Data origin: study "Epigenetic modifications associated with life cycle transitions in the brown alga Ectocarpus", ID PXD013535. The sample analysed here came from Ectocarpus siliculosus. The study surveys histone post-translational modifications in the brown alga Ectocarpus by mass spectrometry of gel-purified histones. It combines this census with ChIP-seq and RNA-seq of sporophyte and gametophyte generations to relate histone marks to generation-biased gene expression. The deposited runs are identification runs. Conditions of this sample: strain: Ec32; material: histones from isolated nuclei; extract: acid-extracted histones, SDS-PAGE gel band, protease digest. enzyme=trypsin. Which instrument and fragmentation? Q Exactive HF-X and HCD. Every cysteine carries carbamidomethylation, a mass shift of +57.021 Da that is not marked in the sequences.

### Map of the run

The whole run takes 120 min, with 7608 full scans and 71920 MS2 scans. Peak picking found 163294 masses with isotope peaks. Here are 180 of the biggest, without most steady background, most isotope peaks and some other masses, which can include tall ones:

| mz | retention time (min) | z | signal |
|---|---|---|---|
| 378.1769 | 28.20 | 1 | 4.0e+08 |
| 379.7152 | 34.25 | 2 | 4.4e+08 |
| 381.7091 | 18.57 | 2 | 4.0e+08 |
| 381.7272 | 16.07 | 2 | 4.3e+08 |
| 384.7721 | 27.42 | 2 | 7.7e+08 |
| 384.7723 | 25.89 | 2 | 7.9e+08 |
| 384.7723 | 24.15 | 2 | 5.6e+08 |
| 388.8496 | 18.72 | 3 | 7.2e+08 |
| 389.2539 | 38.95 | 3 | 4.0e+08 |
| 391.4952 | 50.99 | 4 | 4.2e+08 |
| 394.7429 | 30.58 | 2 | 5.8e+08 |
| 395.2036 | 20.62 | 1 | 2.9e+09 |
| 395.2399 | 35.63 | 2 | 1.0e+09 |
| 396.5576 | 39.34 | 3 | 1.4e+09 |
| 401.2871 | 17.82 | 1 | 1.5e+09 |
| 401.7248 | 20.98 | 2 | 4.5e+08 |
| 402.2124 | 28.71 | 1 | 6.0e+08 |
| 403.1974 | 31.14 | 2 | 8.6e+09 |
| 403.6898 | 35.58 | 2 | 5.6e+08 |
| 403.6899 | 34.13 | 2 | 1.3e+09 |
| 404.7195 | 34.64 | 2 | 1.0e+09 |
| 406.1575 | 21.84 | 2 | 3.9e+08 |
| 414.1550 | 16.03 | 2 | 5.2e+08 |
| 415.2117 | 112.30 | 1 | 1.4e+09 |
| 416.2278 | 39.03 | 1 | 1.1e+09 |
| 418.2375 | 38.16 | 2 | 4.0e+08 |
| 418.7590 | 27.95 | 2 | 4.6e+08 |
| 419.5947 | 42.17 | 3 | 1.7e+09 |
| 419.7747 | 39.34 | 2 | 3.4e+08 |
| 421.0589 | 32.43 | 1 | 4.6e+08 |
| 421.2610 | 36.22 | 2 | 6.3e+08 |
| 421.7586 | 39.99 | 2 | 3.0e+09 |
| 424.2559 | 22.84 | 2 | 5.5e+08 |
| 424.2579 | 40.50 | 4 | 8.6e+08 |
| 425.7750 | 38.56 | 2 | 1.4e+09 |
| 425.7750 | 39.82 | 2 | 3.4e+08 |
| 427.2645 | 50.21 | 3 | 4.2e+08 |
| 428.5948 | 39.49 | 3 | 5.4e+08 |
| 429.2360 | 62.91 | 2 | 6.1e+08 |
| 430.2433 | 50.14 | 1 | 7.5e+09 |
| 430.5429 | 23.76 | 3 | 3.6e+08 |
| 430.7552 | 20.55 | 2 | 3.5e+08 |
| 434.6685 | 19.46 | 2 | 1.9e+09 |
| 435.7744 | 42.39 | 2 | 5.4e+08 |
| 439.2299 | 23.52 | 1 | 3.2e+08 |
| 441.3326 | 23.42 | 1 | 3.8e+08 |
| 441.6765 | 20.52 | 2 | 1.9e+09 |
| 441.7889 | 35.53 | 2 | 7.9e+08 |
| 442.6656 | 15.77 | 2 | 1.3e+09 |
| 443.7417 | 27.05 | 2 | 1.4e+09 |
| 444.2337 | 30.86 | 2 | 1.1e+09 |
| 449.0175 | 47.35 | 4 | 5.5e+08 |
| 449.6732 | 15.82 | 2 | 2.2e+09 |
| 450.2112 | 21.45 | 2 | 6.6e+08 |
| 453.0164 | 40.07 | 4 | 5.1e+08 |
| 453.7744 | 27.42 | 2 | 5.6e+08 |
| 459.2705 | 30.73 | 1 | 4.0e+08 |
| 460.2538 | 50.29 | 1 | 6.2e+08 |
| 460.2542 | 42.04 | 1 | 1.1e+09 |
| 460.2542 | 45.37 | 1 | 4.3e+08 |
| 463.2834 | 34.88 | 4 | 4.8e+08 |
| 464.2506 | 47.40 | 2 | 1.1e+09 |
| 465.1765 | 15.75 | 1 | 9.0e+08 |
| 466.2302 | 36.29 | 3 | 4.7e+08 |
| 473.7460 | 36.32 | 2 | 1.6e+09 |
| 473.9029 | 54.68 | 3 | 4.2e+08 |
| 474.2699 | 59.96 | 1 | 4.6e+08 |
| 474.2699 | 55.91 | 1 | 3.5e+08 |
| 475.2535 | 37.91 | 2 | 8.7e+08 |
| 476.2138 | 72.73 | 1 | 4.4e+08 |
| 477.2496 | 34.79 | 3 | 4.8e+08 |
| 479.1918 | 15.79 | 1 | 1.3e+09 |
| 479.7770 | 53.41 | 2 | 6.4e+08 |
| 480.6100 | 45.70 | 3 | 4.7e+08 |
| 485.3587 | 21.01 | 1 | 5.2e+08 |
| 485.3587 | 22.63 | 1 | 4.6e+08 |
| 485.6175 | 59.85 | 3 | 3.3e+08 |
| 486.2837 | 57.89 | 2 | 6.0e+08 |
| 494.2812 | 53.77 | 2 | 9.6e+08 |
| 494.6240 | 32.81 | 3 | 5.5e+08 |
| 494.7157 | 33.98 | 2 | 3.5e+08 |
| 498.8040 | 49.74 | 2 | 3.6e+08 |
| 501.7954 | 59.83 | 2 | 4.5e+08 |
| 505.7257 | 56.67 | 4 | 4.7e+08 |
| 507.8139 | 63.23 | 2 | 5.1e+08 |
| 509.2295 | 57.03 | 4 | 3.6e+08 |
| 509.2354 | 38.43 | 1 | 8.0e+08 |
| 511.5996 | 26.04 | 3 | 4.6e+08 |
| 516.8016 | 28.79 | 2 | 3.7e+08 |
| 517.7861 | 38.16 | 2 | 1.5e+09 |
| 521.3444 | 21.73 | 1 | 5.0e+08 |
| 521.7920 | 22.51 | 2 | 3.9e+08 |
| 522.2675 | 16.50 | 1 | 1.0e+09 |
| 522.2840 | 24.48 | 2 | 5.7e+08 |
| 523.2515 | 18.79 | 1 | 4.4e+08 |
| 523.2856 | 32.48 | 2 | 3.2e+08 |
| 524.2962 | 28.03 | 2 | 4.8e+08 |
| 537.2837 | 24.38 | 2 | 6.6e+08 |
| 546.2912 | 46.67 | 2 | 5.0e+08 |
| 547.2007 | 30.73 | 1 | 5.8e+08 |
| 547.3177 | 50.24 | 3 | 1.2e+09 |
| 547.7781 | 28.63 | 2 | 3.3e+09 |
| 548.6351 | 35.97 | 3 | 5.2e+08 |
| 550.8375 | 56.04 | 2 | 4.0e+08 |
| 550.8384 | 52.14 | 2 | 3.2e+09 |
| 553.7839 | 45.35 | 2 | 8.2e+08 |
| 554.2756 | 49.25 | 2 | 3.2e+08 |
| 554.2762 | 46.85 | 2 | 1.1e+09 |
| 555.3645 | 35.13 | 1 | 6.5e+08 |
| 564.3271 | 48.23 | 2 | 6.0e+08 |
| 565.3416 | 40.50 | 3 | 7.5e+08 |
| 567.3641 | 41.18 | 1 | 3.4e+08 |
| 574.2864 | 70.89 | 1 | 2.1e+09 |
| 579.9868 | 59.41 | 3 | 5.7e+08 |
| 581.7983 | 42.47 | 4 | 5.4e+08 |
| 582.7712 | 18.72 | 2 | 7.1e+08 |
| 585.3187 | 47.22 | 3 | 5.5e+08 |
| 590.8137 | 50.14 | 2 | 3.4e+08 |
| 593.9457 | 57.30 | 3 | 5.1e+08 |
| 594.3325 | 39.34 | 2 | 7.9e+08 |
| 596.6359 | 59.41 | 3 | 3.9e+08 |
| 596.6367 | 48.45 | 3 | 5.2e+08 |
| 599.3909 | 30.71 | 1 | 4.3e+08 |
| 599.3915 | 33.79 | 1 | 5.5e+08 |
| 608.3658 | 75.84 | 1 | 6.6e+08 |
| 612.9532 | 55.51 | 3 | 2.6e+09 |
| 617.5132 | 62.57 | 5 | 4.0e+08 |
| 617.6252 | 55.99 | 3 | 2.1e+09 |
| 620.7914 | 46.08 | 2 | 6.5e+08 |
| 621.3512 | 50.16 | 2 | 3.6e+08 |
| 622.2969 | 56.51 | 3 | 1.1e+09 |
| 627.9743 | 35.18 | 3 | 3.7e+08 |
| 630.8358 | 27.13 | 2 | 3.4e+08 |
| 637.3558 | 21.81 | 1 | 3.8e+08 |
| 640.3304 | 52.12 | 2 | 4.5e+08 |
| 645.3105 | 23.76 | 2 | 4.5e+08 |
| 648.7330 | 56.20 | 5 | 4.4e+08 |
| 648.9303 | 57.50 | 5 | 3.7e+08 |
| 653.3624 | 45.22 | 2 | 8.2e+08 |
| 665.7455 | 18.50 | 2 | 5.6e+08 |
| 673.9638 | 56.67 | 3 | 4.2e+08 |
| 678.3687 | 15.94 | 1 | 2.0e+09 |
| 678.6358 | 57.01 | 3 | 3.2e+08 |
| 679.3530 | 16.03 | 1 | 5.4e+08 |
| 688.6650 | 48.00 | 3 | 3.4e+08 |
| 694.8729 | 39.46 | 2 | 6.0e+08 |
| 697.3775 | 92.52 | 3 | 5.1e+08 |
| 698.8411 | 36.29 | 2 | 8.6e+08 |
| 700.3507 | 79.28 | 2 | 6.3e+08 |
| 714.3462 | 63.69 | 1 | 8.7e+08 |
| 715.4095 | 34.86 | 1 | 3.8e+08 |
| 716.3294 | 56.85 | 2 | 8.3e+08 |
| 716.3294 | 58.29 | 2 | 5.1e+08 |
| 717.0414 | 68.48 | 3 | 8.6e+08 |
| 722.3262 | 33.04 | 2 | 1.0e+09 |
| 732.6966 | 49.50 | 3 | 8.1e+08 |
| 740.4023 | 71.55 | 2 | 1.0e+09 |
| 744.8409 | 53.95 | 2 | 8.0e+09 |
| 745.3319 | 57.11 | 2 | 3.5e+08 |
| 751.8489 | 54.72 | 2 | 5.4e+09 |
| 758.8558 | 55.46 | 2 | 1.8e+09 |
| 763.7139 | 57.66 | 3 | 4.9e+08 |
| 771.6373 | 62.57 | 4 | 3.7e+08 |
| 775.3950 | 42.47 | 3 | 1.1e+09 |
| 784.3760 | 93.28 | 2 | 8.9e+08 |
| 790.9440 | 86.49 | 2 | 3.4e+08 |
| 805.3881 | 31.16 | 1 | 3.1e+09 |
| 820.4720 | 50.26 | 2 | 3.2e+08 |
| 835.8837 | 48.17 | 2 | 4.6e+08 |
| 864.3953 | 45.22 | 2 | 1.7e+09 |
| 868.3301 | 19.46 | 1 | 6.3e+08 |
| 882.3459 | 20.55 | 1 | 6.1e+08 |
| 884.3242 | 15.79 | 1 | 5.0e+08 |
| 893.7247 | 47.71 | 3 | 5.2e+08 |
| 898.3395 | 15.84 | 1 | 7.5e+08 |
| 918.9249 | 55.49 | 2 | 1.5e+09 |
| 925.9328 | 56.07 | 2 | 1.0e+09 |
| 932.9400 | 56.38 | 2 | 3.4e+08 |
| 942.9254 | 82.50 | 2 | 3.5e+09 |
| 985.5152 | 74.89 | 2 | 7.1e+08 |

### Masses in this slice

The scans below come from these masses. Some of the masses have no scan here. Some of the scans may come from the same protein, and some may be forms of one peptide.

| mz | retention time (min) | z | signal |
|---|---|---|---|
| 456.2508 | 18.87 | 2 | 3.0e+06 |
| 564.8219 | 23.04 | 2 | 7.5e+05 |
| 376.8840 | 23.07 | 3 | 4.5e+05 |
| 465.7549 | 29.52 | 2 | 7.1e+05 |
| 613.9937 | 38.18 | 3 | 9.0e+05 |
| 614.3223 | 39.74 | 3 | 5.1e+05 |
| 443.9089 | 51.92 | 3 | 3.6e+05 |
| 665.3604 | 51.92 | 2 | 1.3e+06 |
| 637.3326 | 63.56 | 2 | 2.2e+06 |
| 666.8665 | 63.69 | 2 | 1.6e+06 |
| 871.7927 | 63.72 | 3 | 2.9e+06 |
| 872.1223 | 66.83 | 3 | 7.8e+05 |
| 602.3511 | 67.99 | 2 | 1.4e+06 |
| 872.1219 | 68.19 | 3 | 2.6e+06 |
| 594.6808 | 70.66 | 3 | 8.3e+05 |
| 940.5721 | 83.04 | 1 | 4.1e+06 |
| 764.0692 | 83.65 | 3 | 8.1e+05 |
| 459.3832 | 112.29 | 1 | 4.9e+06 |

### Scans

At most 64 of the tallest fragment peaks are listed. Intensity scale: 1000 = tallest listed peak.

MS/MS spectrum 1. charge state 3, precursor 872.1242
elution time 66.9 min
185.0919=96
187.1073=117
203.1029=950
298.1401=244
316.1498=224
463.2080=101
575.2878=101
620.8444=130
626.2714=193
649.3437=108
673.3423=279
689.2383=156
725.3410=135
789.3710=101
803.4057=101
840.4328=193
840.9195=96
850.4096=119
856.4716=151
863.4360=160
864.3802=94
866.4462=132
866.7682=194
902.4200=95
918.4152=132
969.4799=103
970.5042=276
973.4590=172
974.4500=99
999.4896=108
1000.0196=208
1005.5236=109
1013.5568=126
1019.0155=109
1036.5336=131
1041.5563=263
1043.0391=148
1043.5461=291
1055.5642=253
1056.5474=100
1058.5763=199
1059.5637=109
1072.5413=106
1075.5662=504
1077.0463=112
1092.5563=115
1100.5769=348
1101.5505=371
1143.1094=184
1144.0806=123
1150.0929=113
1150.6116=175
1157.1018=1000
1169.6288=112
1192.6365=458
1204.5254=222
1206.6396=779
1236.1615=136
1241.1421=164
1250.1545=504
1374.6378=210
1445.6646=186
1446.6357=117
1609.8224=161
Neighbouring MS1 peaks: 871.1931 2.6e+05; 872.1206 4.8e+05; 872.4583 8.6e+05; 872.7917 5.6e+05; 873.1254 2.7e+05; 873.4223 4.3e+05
Candidate: VSEVGATNRPIQELN[Deamidated]GRDVLYVSP
Confidence in the match: likely, 75%
Alternatives: VSEVGATN[Deamidated]RPIQELNGRDVLYVSP - unlikely, 10%; VSEVGATNRPIQ[Deamidated]ELNGRDVLYVSP - unlikely, 5%
Protein: Carbonic anhydrase (Esi_0000_0144, D8LB10)
Assignments for the leading candidate: 203.1029 = y_2, 1005.5236 = y_9, 1036.5336 = y_18++, 1100.5769 = y_20++, 1150.0929 = y_21++, 187.1073 = b_2, 316.1498 = b_3, 1609.8224 = b_15, 969.4799 = b_18++, 1019.0155 = b_19++, 1075.5662 = b_20++, 1157.1018 = b_21++, 1206.6396 = b_22++, 1250.1545 = b_23++, 185.0919 = y_2-H2O, 673.3423 = y_12-NH3++, 298.1401 = b_3-H2O, 1241.1421 = b_23-H2O++, 866.4462 = precursor-NH3+++

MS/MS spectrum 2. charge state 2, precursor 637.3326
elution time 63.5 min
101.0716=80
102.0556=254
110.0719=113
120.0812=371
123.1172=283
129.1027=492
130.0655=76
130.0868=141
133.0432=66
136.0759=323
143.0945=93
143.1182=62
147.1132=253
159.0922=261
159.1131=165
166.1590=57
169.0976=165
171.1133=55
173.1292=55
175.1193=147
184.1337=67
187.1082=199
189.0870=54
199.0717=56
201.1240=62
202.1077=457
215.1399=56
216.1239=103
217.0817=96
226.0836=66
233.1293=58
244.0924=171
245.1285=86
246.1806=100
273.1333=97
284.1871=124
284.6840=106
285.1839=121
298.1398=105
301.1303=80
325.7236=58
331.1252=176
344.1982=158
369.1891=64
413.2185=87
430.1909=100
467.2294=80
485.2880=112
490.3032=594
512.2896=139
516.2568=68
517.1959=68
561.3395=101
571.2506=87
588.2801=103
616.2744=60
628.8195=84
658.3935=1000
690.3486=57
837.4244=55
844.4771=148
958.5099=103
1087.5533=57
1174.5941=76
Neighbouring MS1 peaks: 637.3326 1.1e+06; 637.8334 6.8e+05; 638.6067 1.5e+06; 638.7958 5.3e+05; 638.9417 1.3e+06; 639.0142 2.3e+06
Candidate: VSENWPAPFVK
Confidence in the match: confident, 99%
Protein: Serine/threonine-protein kinase CTR1 (PK, D8LRV2)
Assignments: 147.1132 = y_1, 246.1806 = y_2, 490.3032 = y_4, 561.3395 = y_5, 658.3935 = y_6, 844.4771 = y_7, 958.5099 = y_8, 1087.5533 = y_9, 1174.5941 = y_10, 187.1082 = b_2, 430.1909 = b_4, 616.2744 = b_5, 129.1027 = y_1-H2O, 130.0868 = y_1-NH3, 169.0976 = b_2-H2O, 298.1398 = b_3-H2O, 159.1131 = a_2, 588.2801 = a_5, 628.8195 = precursor-NH3++, 189.0870 = int(SE-CO), 199.0717 = int(SE-H2O), 217.0817 = int(SE), 226.0836 = int(EN-H2O), 244.0924 = int(EN), 245.1285 = int(PF), 273.1333 = int(NW-CO), 301.1303 = int(NW), 331.1252 = int(SEN), 344.1982 = int(PFV), 413.2185 = int(PAPF), 512.2896 = int(PAPFV), 102.0556 = imm. E, 120.0812 = imm. F, 159.0922 = imm. W

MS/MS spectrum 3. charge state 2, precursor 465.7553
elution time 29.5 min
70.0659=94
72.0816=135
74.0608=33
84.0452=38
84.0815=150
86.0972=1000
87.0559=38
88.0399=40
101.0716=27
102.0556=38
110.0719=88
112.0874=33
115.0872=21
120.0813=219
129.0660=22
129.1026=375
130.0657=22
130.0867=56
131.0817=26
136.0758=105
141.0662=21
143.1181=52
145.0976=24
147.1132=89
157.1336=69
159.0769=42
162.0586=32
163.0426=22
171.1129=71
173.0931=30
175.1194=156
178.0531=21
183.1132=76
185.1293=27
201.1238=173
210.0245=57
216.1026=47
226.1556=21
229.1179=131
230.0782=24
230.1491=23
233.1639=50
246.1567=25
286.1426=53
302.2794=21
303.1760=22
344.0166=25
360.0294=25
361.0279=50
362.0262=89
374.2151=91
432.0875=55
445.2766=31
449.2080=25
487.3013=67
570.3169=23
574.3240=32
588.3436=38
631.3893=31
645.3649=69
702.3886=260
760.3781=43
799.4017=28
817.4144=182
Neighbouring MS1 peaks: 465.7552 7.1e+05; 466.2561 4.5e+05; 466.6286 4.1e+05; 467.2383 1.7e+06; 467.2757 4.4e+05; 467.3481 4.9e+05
Candidate: LDGGTLAQR
Confidence in the match: confident, 99%
Protein: Serine/threonine-protein kinase CTR1 (PK, D8LRV2)
Assignments: 175.1194 = y_1, 303.1760 = y_2, 374.2151 = y_3, 487.3013 = y_4, 588.3436 = y_5, 645.3649 = y_6, 702.3886 = y_7, 817.4144 = y_8, 229.1179 = b_2, 286.1426 = b_3, 799.4017 = y_8-H2O, 201.1238 = a_2, 131.0817 = int(GT-CO), 141.0662 = int(GT-H2O), 157.1336 = int(LA-CO), 159.0769 = int(GT), 185.1293 = int(LA), 230.0782 = int(DGG), 74.0608 = imm. T, 84.0452 = imm. Q-NH3, 86.0972 = imm. L/I, 88.0399 = imm. D, 101.0716 = imm. Q, 112.0874 = imm. R-NH3

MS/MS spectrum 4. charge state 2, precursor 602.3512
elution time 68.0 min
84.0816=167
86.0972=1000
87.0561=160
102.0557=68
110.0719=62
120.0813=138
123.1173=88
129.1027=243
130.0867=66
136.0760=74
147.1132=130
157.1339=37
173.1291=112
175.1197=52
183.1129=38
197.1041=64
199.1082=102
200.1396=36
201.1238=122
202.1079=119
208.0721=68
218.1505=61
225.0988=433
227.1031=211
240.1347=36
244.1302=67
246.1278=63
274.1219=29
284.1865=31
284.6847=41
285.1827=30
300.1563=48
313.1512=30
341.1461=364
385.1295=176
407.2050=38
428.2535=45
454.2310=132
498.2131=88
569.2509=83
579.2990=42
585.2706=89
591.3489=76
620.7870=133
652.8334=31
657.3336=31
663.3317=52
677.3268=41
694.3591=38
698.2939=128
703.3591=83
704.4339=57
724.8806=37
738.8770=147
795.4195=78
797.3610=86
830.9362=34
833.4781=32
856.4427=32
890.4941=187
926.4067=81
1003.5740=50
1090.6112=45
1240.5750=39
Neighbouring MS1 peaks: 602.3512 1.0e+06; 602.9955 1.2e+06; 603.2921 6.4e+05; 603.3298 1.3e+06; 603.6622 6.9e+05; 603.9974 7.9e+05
Candidate: ISIGEITTTLR
Confidence in the match: confident, 99%
Protein: Serine/threonine-protein kinase CTR1 (PK, D8LRV2)
Assignments: 175.1197 = y_1, 591.3489 = y_5, 704.4339 = y_6, 833.4781 = y_7, 890.4941 = y_8, 1003.5740 = y_9, 1090.6112 = y_10, 201.1238 = b_2, 183.1129 = b_2-H2O, 173.1291 = a_2, 300.1563 = int(IGE), 86.0972 = imm. L/I, 102.0557 = imm. E

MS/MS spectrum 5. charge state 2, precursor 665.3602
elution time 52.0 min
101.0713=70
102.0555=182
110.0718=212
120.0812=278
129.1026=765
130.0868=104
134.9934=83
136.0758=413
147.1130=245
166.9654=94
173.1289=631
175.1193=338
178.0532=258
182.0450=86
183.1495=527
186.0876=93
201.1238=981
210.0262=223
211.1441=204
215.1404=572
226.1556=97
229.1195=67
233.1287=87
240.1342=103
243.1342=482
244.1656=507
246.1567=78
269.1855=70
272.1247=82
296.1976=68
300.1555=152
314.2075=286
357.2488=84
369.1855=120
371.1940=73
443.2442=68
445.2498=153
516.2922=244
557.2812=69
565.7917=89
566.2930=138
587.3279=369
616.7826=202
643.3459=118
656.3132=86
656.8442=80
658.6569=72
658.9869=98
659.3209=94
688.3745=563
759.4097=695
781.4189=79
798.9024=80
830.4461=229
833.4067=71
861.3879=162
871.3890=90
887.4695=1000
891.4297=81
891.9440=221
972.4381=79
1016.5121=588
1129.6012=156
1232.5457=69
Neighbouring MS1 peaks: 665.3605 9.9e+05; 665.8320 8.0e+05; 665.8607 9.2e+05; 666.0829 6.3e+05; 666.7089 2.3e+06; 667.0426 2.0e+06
Candidate: SLLEGAATAAAQAR
Confidence in the match: confident, 99%
Protein: Serine/threonine-protein kinase CTR1 (PK, D8LRV2)
Assignments: 175.1193 = y_1, 246.1567 = y_2, 445.2498 = y_4, 516.2922 = y_5, 587.3279 = y_6, 688.3745 = y_7, 759.4097 = y_8, 830.4461 = y_9, 887.4695 = y_10, 1016.5121 = y_11, 1129.6012 = y_12, 201.1238 = b_2, 314.2075 = b_3, 443.2442 = b_4, 296.1976 = b_3-H2O, 173.1289 = a_2, 656.8442 = precursor-NH3++, 215.1404 = int(LE-CO), 243.1342 = int(LE), 300.1555 = int(LEG), 371.1940 = int(LEGA), 101.0713 = imm. Q, 102.0555 = imm. E

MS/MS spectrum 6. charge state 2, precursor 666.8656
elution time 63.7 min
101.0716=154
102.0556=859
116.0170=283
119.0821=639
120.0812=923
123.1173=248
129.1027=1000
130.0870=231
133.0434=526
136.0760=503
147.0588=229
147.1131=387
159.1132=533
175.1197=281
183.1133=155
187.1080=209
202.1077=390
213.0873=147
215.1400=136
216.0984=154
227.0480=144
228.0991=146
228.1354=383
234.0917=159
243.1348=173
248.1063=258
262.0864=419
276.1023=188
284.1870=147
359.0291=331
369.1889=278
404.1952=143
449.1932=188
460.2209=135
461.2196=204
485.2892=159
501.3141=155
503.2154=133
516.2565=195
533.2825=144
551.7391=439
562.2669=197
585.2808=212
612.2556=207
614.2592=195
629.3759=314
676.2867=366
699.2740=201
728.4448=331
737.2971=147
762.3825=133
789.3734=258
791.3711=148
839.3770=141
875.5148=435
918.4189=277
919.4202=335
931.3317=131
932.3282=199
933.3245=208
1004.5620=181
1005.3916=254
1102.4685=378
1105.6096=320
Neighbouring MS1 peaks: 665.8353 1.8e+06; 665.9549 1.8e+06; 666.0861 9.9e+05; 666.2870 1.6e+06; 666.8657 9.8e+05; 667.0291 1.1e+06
Candidate: INTEFVQVLNR
Confidence in the match: confident, 99%
Protein: diaminopimelate epimerase (Esi_0391_0022, D7G034)
Assignments: 175.1197 = y_1, 501.3141 = y_4, 629.3759 = y_5, 728.4448 = y_6, 875.5148 = y_7, 1004.5620 = y_8, 1105.6096 = y_9, 228.1354 = b_2, 101.0716 = imm. Q, 102.0556 = imm. E, 120.0812 = imm. F

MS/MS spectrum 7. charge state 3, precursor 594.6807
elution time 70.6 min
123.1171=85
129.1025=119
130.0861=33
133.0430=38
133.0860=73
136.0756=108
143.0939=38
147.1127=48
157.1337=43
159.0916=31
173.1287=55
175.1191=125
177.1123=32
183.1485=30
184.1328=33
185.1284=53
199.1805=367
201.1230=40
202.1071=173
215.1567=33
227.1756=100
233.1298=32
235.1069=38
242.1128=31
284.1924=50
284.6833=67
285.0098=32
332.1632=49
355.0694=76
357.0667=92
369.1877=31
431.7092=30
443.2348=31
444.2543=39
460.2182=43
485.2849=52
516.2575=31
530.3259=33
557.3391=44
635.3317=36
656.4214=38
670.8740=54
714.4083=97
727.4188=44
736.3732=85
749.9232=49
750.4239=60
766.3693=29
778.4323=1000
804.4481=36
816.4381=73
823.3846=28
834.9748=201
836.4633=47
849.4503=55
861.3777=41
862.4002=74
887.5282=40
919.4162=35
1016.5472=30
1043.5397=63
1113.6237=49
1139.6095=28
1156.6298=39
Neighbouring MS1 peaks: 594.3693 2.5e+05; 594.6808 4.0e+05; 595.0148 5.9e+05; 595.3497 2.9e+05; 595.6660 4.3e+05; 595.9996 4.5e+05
Candidate: LLGAGTRPEPFLLIER
Confidence in the match: confident, 99%
Protein: Serine/threonine-protein kinase CTR1 (PK, D8LRV2)
Assignments: 175.1191 = y_1, 530.3259 = y_4, 887.5282 = y_7, 1113.6237 = y_9, 714.4083 = y_12++, 749.9232 = y_13++, 778.4323 = y_14++, 834.9748 = y_15++, 227.1756 = b_2, 284.1924 = b_3, 1139.6095 = b_11, 804.4481 = b_15++, 199.1805 = a_2, 750.4239 = y_13++ M+1
Probable co-eluting peptide: IAM[Oxidation]LAILGHITAQNFR, charge 3, m/z 595.67; its peaks: 185.1284 = b_2, 332.1632 = b_3, 736.3732 = y_6, 849.4503 = y_7, 1043.5397 = y_9

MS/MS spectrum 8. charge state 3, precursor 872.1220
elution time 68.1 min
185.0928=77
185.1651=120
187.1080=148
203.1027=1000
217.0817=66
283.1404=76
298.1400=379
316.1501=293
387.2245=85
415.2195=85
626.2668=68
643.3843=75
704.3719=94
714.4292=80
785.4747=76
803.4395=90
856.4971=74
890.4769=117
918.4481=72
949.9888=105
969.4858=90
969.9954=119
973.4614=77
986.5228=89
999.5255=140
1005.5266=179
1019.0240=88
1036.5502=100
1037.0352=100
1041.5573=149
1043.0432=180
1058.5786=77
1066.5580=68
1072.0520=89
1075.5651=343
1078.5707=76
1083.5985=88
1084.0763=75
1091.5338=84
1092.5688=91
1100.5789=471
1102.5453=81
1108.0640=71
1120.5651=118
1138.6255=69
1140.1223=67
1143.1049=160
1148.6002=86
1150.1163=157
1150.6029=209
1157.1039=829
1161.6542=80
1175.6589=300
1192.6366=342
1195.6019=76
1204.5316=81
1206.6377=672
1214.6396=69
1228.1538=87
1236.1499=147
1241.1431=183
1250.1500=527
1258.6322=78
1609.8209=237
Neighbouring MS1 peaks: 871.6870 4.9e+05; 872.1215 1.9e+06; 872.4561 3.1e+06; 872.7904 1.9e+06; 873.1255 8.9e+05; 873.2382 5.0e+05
Candidate: VSEVGATNRPIQELN[Deamidated]GRDVLYVSP
Confidence in the match: confident, 98%
Protein: Carbonic anhydrase (Esi_0000_0144, D8LB10)
Assignments: 203.1027 = y_2, 1005.5266 = y_9, 1120.5651 = y_10, 1036.5502 = y_18++, 1072.0520 = y_19++, 1100.5789 = y_20++, 1150.1163 = y_21++, 1214.6396 = y_22++, 187.1080 = b_2, 316.1501 = b_3, 415.2195 = b_4, 1609.8209 = b_15, 969.4858 = b_18++, 1019.0240 = b_19++, 1075.5651 = b_20++, 1157.1039 = b_21++, 1206.6377 = b_22++, 1250.1500 = b_23++, 185.0928 = y_2-H2O, 1102.5453 = y_10-H2O, 298.1400 = b_3-H2O, 1066.5580 = b_20-H2O++, 1148.6002 = b_21-NH3++, 1241.1431 = b_23-H2O++, 387.2245 = a_4, 217.0817 = int(SE), 969.9954 = b_18++ M+1

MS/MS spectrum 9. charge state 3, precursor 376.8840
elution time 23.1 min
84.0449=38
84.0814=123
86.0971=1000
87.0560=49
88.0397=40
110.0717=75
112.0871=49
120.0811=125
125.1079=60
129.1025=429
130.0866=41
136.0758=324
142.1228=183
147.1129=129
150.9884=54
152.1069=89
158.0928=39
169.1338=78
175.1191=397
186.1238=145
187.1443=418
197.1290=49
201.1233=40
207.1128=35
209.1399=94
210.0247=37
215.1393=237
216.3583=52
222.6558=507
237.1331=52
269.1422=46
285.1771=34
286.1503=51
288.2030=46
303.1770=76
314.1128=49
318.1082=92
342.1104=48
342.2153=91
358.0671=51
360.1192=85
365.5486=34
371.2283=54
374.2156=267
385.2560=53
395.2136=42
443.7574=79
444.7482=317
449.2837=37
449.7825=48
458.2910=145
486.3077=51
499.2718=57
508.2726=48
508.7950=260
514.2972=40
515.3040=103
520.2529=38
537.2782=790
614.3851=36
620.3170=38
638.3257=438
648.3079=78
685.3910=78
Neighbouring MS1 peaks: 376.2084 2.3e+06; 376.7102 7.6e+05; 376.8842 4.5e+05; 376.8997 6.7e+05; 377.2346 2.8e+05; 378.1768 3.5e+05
Candidate: LEGGGTKTPIR
Confidence in the match: likely, 80%
Alternatives: other - unlikely, 20%
Protein: Thioredoxin-like 5 (Esi_0422_0018, D8LN15), if the peptide is right
Assignments: 175.1191 = y_1, 288.2030 = y_2, 385.2560 = y_3, 486.3077 = y_4, 443.7574 = y_9++, 508.2726 = y_10++, 158.0928 = y_1-NH3, 499.2718 = y_10-H2O++, 215.1393 = a_2, 84.0449 = imm. E-H2O, 84.0814 = imm. K-NH3, 86.0971 = imm. L/I, 112.0871 = imm. R-NH3

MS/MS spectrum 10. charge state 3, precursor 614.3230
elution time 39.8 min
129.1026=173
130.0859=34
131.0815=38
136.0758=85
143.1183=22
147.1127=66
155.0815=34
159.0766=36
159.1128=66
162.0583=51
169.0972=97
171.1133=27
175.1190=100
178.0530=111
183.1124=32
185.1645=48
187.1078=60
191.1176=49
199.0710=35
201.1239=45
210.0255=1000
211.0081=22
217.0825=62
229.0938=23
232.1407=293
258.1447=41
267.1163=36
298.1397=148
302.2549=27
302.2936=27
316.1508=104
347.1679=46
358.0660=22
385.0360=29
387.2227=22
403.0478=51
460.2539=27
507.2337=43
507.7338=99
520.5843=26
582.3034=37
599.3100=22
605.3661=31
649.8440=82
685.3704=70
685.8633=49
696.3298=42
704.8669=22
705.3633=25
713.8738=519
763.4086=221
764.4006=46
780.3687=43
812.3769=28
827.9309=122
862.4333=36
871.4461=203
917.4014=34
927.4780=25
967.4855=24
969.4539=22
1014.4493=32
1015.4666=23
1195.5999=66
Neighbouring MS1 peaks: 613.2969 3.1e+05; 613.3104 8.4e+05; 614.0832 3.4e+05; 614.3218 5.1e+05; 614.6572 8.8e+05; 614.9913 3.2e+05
Against scan 8, this peptide measures about 773.40 Da lighter. Recurring here: scan 8's b_2 and b_3. Moved by the same mass, divided by the ion's charge: that scan's y_10 to 347.1679 (y_3 here), y_18++ to 649.8440 (y_11++ here), y_20++ to 713.8738 (y_13++ here), y_21++ to 763.4086 (y_14++ here), y_22++ to 827.9309 (y_15++ here).
Candidate: VSEVGATNRPIQELN[Deamidated]GR
Confidence in the match: confident, 99%
Protein: Carbonic anhydrase (Esi_0000_0144, D8LB10)
Assignments: 175.1190 = y_1, 232.1407 = y_2, 347.1679 = y_3, 460.2539 = y_4, 649.8440 = y_11++, 685.3704 = y_12++, 713.8738 = y_13++, 763.4086 = y_14++, 827.9309 = y_15++, 871.4461 = y_16++, 187.1078 = b_2, 316.1508 = b_3, 704.8669 = y_13-H2O++, 705.3633 = y_13-NH3++, 862.4333 = y_16-H2O++, 169.0972 = b_2-H2O, 298.1397 = b_3-H2O, 159.1128 = a_2, 199.0710 = int(SE-H2O), 217.0825 = int(SE)

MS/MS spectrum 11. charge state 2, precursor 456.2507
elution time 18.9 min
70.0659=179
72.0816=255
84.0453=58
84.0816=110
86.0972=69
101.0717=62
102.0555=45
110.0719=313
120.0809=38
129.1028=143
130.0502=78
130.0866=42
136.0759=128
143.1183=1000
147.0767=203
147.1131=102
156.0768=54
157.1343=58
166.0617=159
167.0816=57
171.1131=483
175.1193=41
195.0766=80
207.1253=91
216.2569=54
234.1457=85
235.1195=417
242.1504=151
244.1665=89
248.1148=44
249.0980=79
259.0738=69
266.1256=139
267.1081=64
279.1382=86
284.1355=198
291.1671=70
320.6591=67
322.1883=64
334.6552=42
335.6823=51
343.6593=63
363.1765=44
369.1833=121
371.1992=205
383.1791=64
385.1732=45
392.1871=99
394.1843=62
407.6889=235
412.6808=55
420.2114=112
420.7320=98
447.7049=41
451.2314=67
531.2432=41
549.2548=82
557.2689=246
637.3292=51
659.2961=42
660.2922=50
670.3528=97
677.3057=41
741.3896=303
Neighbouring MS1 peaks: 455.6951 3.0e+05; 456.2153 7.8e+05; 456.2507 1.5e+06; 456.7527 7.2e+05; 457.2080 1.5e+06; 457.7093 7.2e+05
Candidate: AVALHEGSK
Confidence in the match: confident, 99%
Protein: Carbonic anhydrase (Esi_0000_0144, D8LB10)
Assignments: 147.1131 = y_1, 234.1457 = y_2, 291.1671 = y_3, 420.2114 = y_4, 557.2689 = y_5, 279.1382 = y_5++, 670.3528 = y_6, 335.6823 = y_6++, 741.3896 = y_7, 371.1992 = y_7++, 420.7320 = y_8++, 171.1131 = b_2, 242.1504 = b_3, 129.1028 = y_1-H2O, 130.0866 = y_1-NH3, 143.1183 = a_2, 249.0980 = int(HE-H2O), 267.1081 = int(HE), 322.1883 = int(ALH), 451.2314 = int(ALHE), 72.0816 = imm. V, 84.0453 = imm. E-H2O, 84.0816 = imm. K-NH3, 86.0972 = imm. L/I, 102.0555 = imm. E, 110.0719 = imm. H

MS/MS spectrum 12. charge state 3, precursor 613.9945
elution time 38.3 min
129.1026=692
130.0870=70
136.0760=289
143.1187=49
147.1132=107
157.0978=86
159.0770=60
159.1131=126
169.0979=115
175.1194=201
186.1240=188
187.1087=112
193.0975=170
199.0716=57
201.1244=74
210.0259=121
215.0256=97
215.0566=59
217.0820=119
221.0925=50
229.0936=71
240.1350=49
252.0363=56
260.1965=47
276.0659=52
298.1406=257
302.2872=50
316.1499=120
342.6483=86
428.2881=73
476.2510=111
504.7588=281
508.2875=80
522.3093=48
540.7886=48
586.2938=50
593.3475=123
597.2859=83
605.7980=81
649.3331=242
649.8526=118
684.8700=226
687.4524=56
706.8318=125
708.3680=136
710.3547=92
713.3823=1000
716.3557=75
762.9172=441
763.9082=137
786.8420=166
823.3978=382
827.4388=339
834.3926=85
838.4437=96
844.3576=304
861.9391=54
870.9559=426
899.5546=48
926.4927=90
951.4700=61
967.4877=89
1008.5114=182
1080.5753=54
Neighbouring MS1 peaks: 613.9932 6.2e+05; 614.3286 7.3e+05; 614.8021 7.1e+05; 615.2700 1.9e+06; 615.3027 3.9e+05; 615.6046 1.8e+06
Against scan 10, the neutral mass is about 0.99 Da lighter. The peaks in common include scan 10's b_2, b_3 and y_1. Shifted by that mass, divided by the ion's charge: that scan's y_12++ to 684.8700, y_13++ to 713.3823, y_14++ to 762.9172, y_15++ to 827.4388, y_16++ to 870.9559.
Candidate: VSEVGATNRPIQELNGR
Confidence in the match: confident, 99%
Protein: Carbonic anhydrase (Esi_0000_0144, D8LB10)
Assignments: 175.1194 = y_1, 684.8700 = y_12++, 713.3823 = y_13++, 762.9172 = y_14++, 827.4388 = y_15++, 870.9559 = y_16++, 187.1087 = b_2, 316.1499 = b_3, 861.9391 = y_16-H2O++, 169.0979 = b_2-H2O, 298.1406 = b_3-H2O, 159.1131 = a_2

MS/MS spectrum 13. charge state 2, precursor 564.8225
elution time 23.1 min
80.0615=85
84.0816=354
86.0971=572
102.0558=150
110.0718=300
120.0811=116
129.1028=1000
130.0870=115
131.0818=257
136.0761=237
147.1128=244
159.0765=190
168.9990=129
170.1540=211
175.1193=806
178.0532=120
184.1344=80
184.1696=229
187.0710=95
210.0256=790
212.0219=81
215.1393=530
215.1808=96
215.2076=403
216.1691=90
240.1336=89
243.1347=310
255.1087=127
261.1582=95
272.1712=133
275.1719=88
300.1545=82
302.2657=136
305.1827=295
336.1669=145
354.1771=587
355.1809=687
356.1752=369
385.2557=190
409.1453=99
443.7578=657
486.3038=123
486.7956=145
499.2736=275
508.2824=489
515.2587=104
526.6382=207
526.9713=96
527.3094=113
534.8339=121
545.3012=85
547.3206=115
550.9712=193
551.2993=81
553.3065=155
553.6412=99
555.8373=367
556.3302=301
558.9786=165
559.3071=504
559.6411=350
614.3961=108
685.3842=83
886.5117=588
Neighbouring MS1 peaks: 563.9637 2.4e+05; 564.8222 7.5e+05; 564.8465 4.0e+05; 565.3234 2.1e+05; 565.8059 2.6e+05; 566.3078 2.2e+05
Candidate: LEGGGTKTPIR
Confidence in the match: probable, 95%
Protein: Thioredoxin-like 5 (Esi_0422_0018, D8LN15)
Assignments: 175.1193 = y_1, 385.2557 = y_3, 486.3038 = y_4, 614.3961 = y_5, 886.5117 = y_9, 443.7578 = y_9++, 508.2824 = y_10++, 243.1347 = b_2, 300.1545 = b_3, 499.2736 = y_10-H2O++, 215.1393 = a_2, 84.0816 = imm. K-NH3, 86.0971 = imm. L/I, 102.0558 = imm. E

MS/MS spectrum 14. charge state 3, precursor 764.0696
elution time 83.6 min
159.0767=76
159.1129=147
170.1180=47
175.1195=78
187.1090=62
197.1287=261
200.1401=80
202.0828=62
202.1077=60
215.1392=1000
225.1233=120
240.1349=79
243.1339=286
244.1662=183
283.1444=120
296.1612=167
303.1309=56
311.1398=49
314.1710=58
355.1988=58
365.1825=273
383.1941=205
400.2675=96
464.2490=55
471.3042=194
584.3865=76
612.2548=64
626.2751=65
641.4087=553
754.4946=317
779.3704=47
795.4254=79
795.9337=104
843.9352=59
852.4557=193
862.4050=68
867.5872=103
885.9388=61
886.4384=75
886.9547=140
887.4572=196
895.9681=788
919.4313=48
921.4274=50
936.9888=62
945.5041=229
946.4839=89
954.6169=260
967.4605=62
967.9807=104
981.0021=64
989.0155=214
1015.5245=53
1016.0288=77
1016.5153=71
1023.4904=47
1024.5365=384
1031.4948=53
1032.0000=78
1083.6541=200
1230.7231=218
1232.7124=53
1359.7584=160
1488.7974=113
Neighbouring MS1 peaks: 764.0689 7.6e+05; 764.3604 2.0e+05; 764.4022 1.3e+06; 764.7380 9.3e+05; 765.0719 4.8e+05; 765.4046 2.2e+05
Candidate: EIASVSNTEEFESLLGLARPK
Confidence in the match: confident, 99%
Protein: Thioredoxin-like 5 (Esi_0422_0018, D8LN15)
Assignments: 244.1662 = y_2, 400.2675 = y_3, 471.3042 = y_4, 584.3865 = y_5, 641.4087 = y_6, 754.4946 = y_7, 867.5872 = y_8, 954.6169 = y_9, 1083.6541 = y_10, 1230.7231 = y_11, 1359.7584 = y_12, 1488.7974 = y_13, 795.4254 = y_14++, 852.4557 = y_15++, 895.9681 = y_16++, 945.5041 = y_17++, 989.0155 = y_18++, 1024.5365 = y_19++, 243.1339 = b_2, 314.1710 = b_3, 843.9352 = y_15-NH3++, 886.9547 = y_16-H2O++, 887.4572 = y_16-NH3++, 936.9888 = y_17-NH3++, 1016.0288 = y_19-NH3++, 225.1233 = b_2-H2O, 296.1612 = b_3-H2O, 383.1941 = b_4-H2O, 215.1392 = a_2, 159.0767 = int(AS), 159.1129 = int(SV-CO), 187.1090 = int(SV), 202.0828 = int(SN), 303.1309 = int(SNT), 795.9337 = y_14++ M+1

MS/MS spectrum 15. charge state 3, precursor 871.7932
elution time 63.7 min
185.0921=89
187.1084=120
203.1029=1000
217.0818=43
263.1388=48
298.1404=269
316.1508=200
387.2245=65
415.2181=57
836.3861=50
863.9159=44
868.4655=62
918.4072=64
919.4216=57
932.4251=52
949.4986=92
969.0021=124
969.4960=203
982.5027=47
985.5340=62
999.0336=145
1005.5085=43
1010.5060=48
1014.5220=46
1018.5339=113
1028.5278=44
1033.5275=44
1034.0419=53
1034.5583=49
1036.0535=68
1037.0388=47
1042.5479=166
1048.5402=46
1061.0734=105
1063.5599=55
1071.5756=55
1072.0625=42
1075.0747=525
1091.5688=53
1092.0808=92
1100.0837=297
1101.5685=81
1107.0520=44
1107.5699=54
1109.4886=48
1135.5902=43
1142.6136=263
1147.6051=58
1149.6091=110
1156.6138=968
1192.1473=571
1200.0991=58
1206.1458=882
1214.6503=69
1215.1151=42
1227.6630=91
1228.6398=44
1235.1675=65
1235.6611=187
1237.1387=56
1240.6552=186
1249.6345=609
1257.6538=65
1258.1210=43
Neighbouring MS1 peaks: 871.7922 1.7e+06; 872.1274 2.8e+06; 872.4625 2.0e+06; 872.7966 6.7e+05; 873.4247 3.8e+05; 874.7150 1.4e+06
Against scan 8, this peptide measures about 0.99 Da lighter. The peaks in common include scan 8's b_2, b_3, b_4 and y_2. Shifted by that mass, divided by the ion's charge: that scan's b_18++ to 969.0021, b_19++ to 1018.5339, b_20++ to 1075.0747, b_21++ to 1156.6138, b_22++ to 1206.1458.
Candidate: VSEVGATNRPIQELNGRDVLYVSP
Confidence in the match: confident, 99%
Protein: Carbonic anhydrase (Esi_0000_0144, D8LB10)
Assignments: 203.1029 = y_2, 985.5340 = y_17++, 1036.0535 = y_18++, 1071.5756 = y_19++, 1100.0837 = y_20++, 1149.6091 = y_21++, 1257.6538 = y_23++, 187.1084 = b_2, 316.1508 = b_3, 415.2181 = b_4, 969.0021 = b_18++, 1018.5339 = b_19++, 1075.0747 = b_20++, 1156.6138 = b_21++, 1206.1458 = b_22++, 185.0921 = y_2-H2O, 1101.5685 = y_10-H2O, 1214.6503 = y_11-H2O, 1091.5688 = y_20-NH3++, 298.1404 = b_3-H2O, 1107.5699 = b_11-NH3, 1235.6611 = b_12-NH3, 1147.6051 = b_21-H2O++, 1240.6552 = b_23-H2O++, 387.2245 = a_4, 217.0818 = int(SE), 263.1388 = int(YV), 969.4960 = b_18++ M+1

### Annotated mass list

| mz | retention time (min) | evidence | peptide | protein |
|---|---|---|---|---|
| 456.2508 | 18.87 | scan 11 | AVALHEGSK | Carbonic anhydrase (D8LB10) |
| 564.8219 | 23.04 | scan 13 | LEGGGTKTPIR | Thioredoxin-like 5 (D8LN15) |
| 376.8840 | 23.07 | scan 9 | LEGGGTKTPIR (uncertain) | Thioredoxin-like 5 (D8LN15), if the peptide is right |
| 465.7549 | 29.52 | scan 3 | LDGGTLAQR | Serine/threonine-protein kinase CTR1 (D8LRV2) |
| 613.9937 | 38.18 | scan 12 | VSEVGATNRPIQELNGR | Carbonic anhydrase (D8LB10) |
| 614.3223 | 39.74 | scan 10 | VSEVGATNRPIQELN[Deamidated]GR | Carbonic anhydrase (D8LB10) |
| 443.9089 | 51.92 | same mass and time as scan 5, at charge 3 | SLLEGAATAAAQAR | Serine/threonine-protein kinase CTR1 (D8LRV2) |
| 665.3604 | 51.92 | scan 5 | SLLEGAATAAAQAR | Serine/threonine-protein kinase CTR1 (D8LRV2) |
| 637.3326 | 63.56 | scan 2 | VSENWPAPFVK | Serine/threonine-protein kinase CTR1 (D8LRV2) |
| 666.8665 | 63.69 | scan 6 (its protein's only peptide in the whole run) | INTEFVQVLNR | diaminopimelate epimerase (D7G034) (rests on one peptide) |
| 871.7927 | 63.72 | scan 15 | VSEVGATNRPIQELNGRDVLYVSP | Carbonic anhydrase (D8LB10) |
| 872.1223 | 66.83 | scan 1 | VSEVGATNRPIQELN[Deamidated]GRDVLYVSP (site uncertain) | Carbonic anhydrase (D8LB10) |
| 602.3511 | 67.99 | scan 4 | ISIGEITTTLR | Serine/threonine-protein kinase CTR1 (D8LRV2) |
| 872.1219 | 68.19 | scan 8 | VSEVGATNRPIQELN[Deamidated]GRDVLYVSP | Carbonic anhydrase (D8LB10) |
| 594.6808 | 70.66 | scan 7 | LLGAGTRPEPFLLIER | Serine/threonine-protein kinase CTR1 (D8LRV2) |
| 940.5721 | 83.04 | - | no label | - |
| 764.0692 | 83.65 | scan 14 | EIASVSNTEEFESLLGLARPK | Thioredoxin-like 5 (D8LN15) |
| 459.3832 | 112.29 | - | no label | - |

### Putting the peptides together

- Scans 1, 8, 10, 11, 12 and 15: 3 peptides of Carbonic anhydrase (Esi_0000_0144, D8LB10). These scans cover residues 263-295 of its 295 residues.
- Scans 2, 3, 4, 5 and 7: 5 peptides of Serine/threonine-protein kinase CTR1 (PK, D8LRV2). These scans cover residues 345-369, 523-533 and 547-571 of its 598 residues.
- Scans 13 and 14: 2 peptides of Thioredoxin-like 5 (Esi_0422_0018, D8LN15). These scans cover residues 9-19 and 30-50 of its 150 residues. Scan 9 may belong here too.